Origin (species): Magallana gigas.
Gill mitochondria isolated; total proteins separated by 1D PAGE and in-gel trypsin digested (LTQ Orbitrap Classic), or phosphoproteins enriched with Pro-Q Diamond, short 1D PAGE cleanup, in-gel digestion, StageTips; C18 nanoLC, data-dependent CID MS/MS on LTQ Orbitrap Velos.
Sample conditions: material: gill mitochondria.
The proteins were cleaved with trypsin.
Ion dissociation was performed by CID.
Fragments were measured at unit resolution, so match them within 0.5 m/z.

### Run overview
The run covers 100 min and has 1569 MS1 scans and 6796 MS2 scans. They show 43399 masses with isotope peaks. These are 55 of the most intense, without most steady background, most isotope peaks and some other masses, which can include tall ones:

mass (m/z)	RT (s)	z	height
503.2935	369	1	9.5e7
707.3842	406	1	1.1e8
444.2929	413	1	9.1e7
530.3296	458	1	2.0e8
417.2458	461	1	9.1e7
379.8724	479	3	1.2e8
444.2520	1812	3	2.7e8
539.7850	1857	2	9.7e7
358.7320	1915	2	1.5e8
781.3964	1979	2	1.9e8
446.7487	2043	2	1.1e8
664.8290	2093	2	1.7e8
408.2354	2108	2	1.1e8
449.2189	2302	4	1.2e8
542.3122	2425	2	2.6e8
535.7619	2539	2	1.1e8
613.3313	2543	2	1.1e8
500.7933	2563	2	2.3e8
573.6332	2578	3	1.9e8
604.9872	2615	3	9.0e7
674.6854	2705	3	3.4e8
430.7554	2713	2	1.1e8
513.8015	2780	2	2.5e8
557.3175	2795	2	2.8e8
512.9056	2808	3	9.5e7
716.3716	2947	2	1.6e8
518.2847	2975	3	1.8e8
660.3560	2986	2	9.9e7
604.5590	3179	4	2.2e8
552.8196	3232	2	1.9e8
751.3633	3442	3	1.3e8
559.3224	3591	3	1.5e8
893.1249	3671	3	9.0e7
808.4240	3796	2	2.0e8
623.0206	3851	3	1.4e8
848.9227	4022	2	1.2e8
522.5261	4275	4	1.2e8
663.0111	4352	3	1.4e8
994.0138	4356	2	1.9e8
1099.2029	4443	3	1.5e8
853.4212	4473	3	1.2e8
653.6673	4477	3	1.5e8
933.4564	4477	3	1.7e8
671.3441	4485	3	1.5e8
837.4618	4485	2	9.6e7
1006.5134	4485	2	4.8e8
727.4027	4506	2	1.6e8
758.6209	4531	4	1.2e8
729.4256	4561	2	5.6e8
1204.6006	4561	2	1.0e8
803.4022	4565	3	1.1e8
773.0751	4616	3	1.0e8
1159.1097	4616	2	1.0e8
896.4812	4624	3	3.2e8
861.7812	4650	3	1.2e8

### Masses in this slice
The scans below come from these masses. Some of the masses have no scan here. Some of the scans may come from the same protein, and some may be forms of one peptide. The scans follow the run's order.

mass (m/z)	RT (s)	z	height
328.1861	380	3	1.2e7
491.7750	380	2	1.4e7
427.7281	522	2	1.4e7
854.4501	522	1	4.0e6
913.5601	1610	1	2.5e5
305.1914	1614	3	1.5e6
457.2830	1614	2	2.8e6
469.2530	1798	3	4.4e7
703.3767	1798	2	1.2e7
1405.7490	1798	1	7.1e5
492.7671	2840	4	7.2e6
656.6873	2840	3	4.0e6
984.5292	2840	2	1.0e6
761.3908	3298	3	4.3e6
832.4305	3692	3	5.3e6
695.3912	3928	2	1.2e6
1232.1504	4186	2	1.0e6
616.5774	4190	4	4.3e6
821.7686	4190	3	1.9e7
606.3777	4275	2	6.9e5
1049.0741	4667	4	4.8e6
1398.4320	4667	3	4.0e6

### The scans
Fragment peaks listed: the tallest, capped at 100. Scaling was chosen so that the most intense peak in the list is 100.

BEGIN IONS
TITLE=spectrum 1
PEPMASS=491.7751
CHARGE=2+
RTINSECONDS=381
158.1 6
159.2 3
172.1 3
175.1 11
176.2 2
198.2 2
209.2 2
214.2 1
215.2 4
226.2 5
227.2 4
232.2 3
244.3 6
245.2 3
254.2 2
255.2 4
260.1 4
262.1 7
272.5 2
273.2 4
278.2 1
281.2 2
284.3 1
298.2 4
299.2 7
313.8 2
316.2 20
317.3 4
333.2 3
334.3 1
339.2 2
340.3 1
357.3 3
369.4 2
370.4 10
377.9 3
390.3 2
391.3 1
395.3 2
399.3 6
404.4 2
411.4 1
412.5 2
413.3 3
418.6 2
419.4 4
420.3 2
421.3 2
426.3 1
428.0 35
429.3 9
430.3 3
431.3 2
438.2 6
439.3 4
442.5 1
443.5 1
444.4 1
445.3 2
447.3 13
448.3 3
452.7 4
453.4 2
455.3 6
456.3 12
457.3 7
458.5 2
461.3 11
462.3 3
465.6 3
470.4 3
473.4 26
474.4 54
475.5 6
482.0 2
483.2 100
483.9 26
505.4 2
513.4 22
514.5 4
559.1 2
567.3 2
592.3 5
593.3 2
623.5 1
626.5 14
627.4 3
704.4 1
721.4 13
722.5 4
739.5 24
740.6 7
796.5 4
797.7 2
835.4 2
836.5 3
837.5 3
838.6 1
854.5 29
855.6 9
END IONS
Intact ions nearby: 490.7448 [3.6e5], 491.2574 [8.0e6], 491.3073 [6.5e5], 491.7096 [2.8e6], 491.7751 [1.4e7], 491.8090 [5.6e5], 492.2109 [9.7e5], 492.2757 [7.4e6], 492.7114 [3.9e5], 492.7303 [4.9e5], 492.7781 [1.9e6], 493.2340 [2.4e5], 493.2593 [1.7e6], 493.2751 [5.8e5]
Possible peptides:
1) KDLINHSR [99%]
Matched peaks: 158.1 = y1-NH3, 175.1 = y1, 226.2 = b2-H2O, 262.1 = y2, 357.3 = b3, 370.4 = y6++, 399.3 = y3, 428.0 = y7++, 470.4 = b4, 483.2 = precursor-H2O++, 513.4 = y4, 514.5 = y4 isotope, 626.5 = y5, 627.4 = y5 isotope, 721.4 = b6, 739.5 = y6, 740.6 = y6 isotope, 836.5 = y7-H2O, 837.5 = y7-NH3, 838.6 = y7-NH3 isotope, 854.5 = y7, 855.6 = y7 isotope

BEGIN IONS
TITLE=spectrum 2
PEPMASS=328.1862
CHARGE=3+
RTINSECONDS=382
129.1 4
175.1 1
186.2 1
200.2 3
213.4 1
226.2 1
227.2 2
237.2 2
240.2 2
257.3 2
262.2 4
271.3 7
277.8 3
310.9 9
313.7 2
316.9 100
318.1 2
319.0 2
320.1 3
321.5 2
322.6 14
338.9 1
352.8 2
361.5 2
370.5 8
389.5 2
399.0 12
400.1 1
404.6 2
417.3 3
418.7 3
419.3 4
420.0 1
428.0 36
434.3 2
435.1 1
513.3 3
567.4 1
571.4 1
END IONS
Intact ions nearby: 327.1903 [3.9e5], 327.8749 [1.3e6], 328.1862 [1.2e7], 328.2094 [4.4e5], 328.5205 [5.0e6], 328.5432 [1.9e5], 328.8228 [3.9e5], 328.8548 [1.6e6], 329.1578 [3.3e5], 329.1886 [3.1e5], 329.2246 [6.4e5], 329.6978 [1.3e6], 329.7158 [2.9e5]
Same neutral mass as scan 1, in a different charge state and at about the same time. Shared peaks include scan 1's y2, y3, y4, y6++ and y7++.
Possible peptides:
1) KDLINHSR [99%]
Matched peaks: 200.2 = y3++, 257.3 = y4++, 262.2 = y2, 313.7 = y5++, 322.6 = precursor-H2O+++, 370.5 = y6++, 399.0 = y3, 400.1 = y3 isotope, 428.0 = y7++, 513.3 = y4

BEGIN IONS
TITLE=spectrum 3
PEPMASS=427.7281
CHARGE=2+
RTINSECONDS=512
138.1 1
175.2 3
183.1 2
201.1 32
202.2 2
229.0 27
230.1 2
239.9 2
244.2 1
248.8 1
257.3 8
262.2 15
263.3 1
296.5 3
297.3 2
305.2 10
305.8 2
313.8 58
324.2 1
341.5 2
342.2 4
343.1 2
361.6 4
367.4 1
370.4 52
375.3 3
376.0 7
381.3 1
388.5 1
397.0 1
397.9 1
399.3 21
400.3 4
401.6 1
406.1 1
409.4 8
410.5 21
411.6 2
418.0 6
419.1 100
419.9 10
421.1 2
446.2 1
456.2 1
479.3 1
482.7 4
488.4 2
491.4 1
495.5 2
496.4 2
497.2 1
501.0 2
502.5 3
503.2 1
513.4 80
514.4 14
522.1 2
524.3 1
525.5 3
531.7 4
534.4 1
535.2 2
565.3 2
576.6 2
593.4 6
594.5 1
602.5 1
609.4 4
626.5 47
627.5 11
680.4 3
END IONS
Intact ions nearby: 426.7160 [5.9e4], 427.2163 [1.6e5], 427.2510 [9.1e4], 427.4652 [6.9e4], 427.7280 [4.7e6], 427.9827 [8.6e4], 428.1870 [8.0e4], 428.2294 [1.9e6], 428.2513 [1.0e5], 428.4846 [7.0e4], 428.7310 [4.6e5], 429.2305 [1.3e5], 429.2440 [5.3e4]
Against scan 1, the neutral mass is about 128.09 Da lighter. Shared peaks include that scan's y1, y2, y3, y4, y5 and y6++. Shifted by that mass: that scan's b3 to 229.0 (b2 here), b4 to 342.2 (b3 here), b6 to 593.4 (b5 here).
Possible peptides:
1) DLINHSR [99%]
Matched peaks: 175.2 = y1, 201.1 = a2, 229.0 = b2, 257.3 = y4++, 262.2 = y2, 313.8 = y5++, 342.2 = b3, 370.4 = y6++, 399.3 = y3, 400.3 = y3 isotope, 419.1 = precursor-H2O++, 496.4 = y4-NH3, 513.4 = y4, 514.4 = y4 isotope, 593.4 = b5, 594.5 = b5 isotope, 609.4 = y5-NH3, 626.5 = y5, 627.5 = y5 isotope, 680.4 = b6

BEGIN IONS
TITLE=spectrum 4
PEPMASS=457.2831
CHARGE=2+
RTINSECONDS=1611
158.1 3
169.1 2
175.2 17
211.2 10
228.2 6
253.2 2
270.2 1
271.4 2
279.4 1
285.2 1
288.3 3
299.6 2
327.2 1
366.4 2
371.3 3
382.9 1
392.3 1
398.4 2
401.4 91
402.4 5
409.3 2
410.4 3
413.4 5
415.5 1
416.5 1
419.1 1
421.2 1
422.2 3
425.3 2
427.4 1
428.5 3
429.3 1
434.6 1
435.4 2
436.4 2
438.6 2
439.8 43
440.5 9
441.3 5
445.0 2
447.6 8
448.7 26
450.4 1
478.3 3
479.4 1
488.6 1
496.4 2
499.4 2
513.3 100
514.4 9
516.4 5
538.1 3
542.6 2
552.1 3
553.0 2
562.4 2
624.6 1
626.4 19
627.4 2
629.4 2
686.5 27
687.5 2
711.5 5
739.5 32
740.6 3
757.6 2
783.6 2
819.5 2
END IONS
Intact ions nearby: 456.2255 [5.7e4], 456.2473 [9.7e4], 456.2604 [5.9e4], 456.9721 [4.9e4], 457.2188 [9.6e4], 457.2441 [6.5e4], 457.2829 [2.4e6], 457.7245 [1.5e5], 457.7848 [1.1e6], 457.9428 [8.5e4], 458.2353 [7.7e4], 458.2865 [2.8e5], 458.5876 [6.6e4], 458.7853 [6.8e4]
Possible peptides:
1) ARGIDIIR [99%]
Matched peaks: 158.1 = y1-NH3, 175.2 = y1, 211.2 = b2-NH3, 228.2 = b2, 288.3 = y2, 398.4 = b4, 401.4 = y3, 402.4 = y3 isotope, 513.3 = b5, 514.4 = b5 isotope, 516.4 = y4, 626.4 = b6, 627.4 = b6 isotope, 686.5 = y6, 687.5 = y6 isotope, 711.5 = a7, 739.5 = b7, 740.6 = b7 isotope

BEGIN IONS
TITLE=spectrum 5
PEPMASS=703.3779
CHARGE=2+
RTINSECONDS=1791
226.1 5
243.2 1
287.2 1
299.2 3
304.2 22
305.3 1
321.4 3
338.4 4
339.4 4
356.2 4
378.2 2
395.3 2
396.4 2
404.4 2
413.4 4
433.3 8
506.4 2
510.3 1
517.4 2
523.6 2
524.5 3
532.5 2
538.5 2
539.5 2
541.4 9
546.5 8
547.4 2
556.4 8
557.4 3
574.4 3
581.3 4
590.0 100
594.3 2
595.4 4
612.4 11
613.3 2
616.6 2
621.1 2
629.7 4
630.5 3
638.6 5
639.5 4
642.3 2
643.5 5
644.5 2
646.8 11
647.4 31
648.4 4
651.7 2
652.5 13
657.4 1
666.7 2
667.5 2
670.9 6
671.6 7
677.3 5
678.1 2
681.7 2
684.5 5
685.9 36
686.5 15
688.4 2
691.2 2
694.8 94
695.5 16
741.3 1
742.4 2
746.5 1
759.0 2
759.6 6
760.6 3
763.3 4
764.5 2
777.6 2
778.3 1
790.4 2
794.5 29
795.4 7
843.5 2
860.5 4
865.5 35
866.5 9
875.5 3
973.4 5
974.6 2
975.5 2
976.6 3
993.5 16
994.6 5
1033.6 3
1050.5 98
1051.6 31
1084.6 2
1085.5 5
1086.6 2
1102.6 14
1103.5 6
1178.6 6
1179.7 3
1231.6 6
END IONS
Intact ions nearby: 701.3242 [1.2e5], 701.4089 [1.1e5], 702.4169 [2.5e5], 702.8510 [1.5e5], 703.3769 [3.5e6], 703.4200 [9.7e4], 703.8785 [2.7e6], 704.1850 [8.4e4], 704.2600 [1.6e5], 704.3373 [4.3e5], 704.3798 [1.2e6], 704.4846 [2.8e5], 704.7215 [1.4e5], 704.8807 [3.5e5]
Possible peptides:
1) LNKGQAFTLEER [99%]
Matched peaks: 304.2 = y2, 338.4 = b3-H2O, 356.2 = b3, 395.3 = b4-H2O, 396.4 = b4-NH3, 413.4 = b4, 433.3 = y3, 524.5 = b5-NH3, 541.4 = b5, 590.0 = y10++, 595.4 = b6-NH3, 612.4 = b6, 613.3 = b6 isotope, 646.8 = y11++, 647.4 = y5, 648.4 = y5 isotope, 694.8 = precursor-H2O++, 742.4 = b7-NH3, 759.6 = b7, 760.6 = b7 isotope, 794.5 = y6, 795.4 = y6 isotope, 860.5 = b8, 865.5 = y7, 866.5 = y7 isotope, 976.6 = y8-NH3, 993.5 = y8, 994.6 = y8 isotope, 1033.6 = y9-NH3, 1050.5 = y9, 1051.6 = y9 isotope, 1084.6 = b10-H2O, 1085.5 = b10-NH3, 1086.6 = b10-NH3 isotope, 1102.6 = b10, 1103.5 = b10 isotope, 1178.6 = y10, 1179.7 = y10 isotope

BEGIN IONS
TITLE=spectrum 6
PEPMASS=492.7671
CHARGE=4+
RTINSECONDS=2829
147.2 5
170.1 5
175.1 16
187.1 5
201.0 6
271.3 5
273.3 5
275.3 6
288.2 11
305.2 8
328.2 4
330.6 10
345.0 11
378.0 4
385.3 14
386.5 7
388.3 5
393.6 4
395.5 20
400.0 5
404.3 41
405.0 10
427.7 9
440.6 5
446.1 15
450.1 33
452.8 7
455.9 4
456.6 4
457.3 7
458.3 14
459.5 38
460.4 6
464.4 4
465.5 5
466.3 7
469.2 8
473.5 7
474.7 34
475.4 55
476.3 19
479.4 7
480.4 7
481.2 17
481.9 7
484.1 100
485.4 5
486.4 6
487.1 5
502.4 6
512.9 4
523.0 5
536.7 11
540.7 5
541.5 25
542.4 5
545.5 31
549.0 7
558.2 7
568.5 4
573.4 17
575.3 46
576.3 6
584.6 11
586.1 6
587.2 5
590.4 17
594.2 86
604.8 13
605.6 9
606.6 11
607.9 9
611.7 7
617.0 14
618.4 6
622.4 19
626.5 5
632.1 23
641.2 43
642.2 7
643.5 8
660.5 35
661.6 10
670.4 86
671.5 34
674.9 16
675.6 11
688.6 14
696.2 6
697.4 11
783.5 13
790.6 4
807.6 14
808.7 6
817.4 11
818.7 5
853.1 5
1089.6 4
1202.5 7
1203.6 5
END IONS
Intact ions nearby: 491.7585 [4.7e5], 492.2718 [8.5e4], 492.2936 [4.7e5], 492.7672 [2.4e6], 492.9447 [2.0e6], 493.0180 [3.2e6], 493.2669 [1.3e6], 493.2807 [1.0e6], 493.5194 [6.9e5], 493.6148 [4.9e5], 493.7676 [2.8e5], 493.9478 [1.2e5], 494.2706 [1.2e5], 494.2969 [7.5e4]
Possible peptides:
1) AVFAKEHAPVETLEEAVK [99%]
Matched peaks: 147.2 = y1, 288.2 = y5++, 345.0 = y6++ or b10-H2O+++, 395.5 = y7++, 427.7 = b8++ or b12+++, 446.1 = y4, 575.3 = y5, 576.3 = y5 isotope, 590.4 = b11++, 632.1 = b12-H2O++, 641.2 = b12++, 670.4 = y6-H2O, 671.5 = y6-H2O isotope, 688.6 = y6 or b13-H2O++, 697.4 = b13++, 783.5 = b7, 790.6 = y14++

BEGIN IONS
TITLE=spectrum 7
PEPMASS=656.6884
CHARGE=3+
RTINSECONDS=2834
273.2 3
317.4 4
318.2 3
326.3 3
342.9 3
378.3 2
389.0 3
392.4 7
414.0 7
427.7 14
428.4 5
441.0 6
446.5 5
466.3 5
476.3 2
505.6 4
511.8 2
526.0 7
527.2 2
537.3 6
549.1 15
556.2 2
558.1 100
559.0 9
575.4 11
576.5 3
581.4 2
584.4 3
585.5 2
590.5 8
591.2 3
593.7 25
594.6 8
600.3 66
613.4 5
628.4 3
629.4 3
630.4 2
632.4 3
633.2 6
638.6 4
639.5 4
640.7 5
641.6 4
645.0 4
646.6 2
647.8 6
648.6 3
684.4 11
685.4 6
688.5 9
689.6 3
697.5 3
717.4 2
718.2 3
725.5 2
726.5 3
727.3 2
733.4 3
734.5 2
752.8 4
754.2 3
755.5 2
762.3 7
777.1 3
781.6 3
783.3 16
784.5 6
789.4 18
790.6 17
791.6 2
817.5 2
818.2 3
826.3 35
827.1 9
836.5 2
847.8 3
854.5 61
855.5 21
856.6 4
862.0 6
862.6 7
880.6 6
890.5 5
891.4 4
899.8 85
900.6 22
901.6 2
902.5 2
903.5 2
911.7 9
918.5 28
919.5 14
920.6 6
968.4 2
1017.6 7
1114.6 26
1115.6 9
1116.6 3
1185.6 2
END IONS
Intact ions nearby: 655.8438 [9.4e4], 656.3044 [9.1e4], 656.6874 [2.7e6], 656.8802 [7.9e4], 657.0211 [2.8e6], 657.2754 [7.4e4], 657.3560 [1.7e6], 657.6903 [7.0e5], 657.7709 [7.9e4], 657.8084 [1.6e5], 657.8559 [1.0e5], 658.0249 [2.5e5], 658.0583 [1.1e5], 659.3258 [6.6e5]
Possible peptides:
1) AVFAKEHAPVETLEEAVK [99%]
Matched peaks: 427.7 = b8++ or b12+++, 549.1 = y10-H2O++, 558.1 = y10++, 575.4 = y5, 576.5 = y5 isotope, 593.7 = y11++, 600.3 = y16+++, 628.4 = b6-H2O, 688.5 = y6, 689.6 = y6 isotope, 726.5 = y13++, 783.3 = b7, 784.5 = b7 isotope, 789.4 = y7, 826.3 = y15++ or b15++, 836.5 = b8-H2O, 854.5 = b8, 855.5 = b8 isotope, 862.0 = b16++, 899.8 = y16++, 911.7 = b17++, 918.5 = y8, 919.5 = y8 isotope, 1017.6 = y9, 1114.6 = y10, 1115.6 = y10 isotope, 1185.6 = y11

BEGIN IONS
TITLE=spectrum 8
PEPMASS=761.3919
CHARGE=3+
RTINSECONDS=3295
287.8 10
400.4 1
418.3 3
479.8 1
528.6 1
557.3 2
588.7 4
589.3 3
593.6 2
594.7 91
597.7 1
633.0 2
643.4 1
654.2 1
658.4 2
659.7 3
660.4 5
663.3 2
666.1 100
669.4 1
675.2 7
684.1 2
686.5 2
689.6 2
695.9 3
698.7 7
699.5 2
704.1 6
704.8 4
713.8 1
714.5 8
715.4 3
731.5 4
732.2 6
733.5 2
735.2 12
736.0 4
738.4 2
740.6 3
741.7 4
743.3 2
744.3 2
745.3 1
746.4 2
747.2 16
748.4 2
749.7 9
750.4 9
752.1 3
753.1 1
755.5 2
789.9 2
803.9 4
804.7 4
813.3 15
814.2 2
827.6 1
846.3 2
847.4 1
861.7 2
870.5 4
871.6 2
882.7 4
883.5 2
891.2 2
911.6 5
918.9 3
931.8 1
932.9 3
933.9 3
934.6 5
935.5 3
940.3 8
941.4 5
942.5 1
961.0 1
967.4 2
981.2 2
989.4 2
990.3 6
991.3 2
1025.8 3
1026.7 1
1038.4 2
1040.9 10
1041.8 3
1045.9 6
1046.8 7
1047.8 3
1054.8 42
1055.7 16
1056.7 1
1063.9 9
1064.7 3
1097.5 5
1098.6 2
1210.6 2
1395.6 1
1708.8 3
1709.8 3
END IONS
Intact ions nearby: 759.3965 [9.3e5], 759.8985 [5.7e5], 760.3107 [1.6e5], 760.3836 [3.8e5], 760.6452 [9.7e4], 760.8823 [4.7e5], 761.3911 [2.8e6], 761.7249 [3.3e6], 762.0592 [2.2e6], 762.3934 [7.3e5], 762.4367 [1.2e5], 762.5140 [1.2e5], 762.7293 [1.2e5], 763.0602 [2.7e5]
Possible peptides:
1) ATDVDRYIYLNALAERNER [99%]
Matched peaks: 287.8 = y4++, 418.3 = y3, 557.3 = y4-NH3, 593.6 = y10++, 594.7 = y14+++, 666.1 = y16+++ or y11-H2O++, 675.2 = y11++, 731.5 = y12++, 813.3 = y13++, 870.5 = y7-NH3, 871.6 = y7-NH3 isotope, 934.6 = b8, 935.5 = b8 isotope, 1054.8 = b18++, 1097.5 = b9, 1098.6 = b9 isotope, 1210.6 = b10, 1708.8 = b15, 1709.8 = b15 isotope

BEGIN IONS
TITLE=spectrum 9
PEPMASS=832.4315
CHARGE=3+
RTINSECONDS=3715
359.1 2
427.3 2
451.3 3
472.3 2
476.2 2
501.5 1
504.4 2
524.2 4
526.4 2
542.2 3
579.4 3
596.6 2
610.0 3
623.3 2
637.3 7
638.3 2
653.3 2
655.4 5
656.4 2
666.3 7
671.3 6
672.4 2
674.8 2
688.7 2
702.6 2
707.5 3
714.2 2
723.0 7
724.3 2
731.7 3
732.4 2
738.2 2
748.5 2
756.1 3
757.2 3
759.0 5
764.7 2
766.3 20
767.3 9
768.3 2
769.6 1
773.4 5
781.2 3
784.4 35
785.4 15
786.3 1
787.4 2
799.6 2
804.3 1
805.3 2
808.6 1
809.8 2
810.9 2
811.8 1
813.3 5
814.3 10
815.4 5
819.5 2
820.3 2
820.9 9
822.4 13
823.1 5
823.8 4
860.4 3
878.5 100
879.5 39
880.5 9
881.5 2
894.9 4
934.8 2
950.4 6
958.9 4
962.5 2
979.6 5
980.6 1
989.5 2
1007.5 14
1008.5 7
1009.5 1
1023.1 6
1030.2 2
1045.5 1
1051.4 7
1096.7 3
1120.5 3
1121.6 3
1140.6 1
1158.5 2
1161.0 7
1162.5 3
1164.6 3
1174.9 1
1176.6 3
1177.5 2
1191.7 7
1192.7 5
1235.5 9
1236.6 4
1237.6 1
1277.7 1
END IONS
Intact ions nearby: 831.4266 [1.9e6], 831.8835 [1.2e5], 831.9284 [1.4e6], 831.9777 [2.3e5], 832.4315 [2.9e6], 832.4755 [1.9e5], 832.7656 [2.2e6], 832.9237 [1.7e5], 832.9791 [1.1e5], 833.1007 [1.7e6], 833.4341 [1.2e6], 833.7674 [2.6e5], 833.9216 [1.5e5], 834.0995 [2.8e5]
Possible peptides:
1) QLM[Oxidation]GIHGLIPAAIITQDQQM[Oxidation]ER [99%]
Matched peaks: 451.3 = y3, 610.0 = b12++, 723.0 = b14++, 759.0 = y13++, 773.4 = b15++, 822.4 = y6, 950.4 = y7, 979.6 = b9, 980.6 = b9 isotope, 1023.1 = b19++, 1051.4 = y8, 1096.7 = b20++, 1164.6 = y9

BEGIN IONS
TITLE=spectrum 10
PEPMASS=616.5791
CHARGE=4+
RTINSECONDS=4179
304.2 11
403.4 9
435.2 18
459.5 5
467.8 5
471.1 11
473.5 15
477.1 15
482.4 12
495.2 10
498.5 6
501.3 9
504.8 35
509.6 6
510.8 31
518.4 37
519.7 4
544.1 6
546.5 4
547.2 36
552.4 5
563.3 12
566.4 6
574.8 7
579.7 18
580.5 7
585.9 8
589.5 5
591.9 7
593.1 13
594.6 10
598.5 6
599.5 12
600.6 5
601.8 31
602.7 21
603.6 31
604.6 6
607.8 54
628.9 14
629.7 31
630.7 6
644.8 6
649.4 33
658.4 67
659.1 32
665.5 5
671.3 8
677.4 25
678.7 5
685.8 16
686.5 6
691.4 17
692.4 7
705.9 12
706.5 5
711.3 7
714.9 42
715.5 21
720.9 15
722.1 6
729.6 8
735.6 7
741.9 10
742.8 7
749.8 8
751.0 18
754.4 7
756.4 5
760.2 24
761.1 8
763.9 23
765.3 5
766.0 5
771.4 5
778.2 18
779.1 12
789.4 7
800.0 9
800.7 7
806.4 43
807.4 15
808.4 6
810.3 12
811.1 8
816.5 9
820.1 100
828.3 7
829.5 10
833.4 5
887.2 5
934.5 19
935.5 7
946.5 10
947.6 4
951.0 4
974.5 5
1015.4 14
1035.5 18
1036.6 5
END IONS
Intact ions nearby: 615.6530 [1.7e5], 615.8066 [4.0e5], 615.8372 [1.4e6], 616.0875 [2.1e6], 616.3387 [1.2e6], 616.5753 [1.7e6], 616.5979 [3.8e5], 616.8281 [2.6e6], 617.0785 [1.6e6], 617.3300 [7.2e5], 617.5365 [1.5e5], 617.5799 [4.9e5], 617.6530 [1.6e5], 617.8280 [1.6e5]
Possible peptides:
1) QLMGIHGLIPAAIITQDQQMER [99%]
Matched peaks: 304.2 = y2, 435.2 = y3, 482.4 = b9++, 518.4 = y8++, 563.3 = y4, 601.8 = b12++, 649.4 = b13-H2O++, 658.4 = b13++, 691.4 = y5, 692.4 = y5 isotope, 714.9 = b14++, 751.0 = y13++, 806.4 = y6, 829.5 = b16++, 887.2 = b17++, 934.5 = y7, 935.5 = y7 isotope, 946.5 = b9-NH3, 947.6 = b9-NH3 isotope, 1015.4 = b19++, 1035.5 = y8, 1036.6 = y8 isotope

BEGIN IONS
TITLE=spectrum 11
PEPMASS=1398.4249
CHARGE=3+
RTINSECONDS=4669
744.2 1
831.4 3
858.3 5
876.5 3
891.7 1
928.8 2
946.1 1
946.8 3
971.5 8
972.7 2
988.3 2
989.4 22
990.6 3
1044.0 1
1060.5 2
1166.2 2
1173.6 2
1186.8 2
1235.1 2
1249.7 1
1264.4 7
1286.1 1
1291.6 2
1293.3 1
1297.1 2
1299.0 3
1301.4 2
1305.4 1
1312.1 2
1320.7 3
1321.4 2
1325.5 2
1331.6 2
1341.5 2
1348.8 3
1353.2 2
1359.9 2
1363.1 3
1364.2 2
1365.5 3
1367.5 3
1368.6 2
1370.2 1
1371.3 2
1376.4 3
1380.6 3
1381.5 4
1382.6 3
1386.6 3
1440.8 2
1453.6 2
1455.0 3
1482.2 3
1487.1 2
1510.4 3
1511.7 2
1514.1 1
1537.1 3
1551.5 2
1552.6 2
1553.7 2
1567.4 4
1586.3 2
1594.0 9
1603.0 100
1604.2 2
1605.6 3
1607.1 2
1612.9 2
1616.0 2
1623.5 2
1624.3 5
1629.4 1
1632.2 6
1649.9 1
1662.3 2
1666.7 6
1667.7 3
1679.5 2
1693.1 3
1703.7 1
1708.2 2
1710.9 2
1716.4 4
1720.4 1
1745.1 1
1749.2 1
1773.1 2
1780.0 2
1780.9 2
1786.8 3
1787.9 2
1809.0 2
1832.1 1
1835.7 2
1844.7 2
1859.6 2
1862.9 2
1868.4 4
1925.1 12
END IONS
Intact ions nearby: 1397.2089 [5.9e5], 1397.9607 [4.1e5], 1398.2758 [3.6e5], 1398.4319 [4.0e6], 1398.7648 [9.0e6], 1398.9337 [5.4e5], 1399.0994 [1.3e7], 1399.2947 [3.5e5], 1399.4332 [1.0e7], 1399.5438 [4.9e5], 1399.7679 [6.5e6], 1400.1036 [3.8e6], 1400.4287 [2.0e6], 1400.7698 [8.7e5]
Possible peptides:
1) LSLYTALGGIPPEQLLPVMLDVGTNNEALLNDPLYIGLR [90%]
Matched peaks: 831.4 = y7, 876.5 = b9, 971.5 = b10-H2O, 972.7 = b10-H2O isotope, 989.4 = b10, 1060.5 = y9, 1173.6 = y10, 1320.7 = y24++, 1553.7 = b15, 1567.4 = b30++, 1594.0 = y29-H2O++, 1603.0 = y29++, 1624.3 = b31++, 1666.7 = b16, 1667.7 = b16 isotope, 1716.4 = y32++, 1786.8 = b34++, 1868.4 = b35++, 1925.1 = b36++

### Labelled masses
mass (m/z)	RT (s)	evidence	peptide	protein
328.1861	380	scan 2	KDLINHSR	Malic enzyme (A0A8W8JA78)
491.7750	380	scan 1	KDLINHSR	Malic enzyme (A0A8W8JA78)
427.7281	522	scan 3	DLINHSR	Malic enzyme (A0A8W8JA78)
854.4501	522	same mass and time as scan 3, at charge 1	DLINHSR	Malic enzyme (A0A8W8JA78)
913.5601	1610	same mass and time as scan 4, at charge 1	ARGIDIIR	Malic enzyme (A0A8W8JA78)
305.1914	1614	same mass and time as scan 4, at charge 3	ARGIDIIR	Malic enzyme (A0A8W8JA78)
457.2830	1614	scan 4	ARGIDIIR	Malic enzyme (A0A8W8JA78)
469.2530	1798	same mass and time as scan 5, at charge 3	LNKGQAFTLEER	Malic enzyme (A0A8W8JA78)
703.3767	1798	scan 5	LNKGQAFTLEER	Malic enzyme (A0A8W8JA78)
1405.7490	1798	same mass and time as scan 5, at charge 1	LNKGQAFTLEER	Malic enzyme (A0A8W8JA78)
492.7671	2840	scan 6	AVFAKEHAPVETLEEAVK	Malic enzyme (A0A8W8JA78)
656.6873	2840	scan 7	AVFAKEHAPVETLEEAVK	Malic enzyme (A0A8W8JA78)
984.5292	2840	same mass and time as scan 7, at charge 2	AVFAKEHAPVETLEEAVK	Malic enzyme (A0A8W8JA78)
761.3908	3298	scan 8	ATDVDRYIYLNALAERNER	Malic enzyme (A0A8W8JA78)
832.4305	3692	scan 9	QLM[Oxidation]GIHGLIPAAIITQDQQM[Oxidation]ER	Malic enzyme (A0A8W8JA78)
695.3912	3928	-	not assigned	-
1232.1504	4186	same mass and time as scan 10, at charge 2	QLMGIHGLIPAAIITQDQQMER	Malic enzyme (A0A8W8JA78)
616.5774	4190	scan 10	QLMGIHGLIPAAIITQDQQMER	Malic enzyme (A0A8W8JA78)
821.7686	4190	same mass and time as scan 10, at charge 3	QLMGIHGLIPAAIITQDQQMER	Malic enzyme (A0A8W8JA78)
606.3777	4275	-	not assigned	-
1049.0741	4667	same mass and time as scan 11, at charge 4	LSLYTALGGIPPEQLLPVMLDVGTNNEALLNDPLYIGLR	Malic enzyme (A0A8W8JA78)
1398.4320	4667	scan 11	LSLYTALGGIPPEQLLPVMLDVGTNNEALLNDPLYIGLR	Malic enzyme (A0A8W8JA78)

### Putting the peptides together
- Scans 1, 2, 3, 4, 5, 6, 7, 8, 9, 10 and 11: 8 peptides of Malic enzyme (A0A8W8JA78, Magallana gigas). These scans cover residues 47-62, 66-99, 108-126, 216-254 and 396-413 of its 608 residues.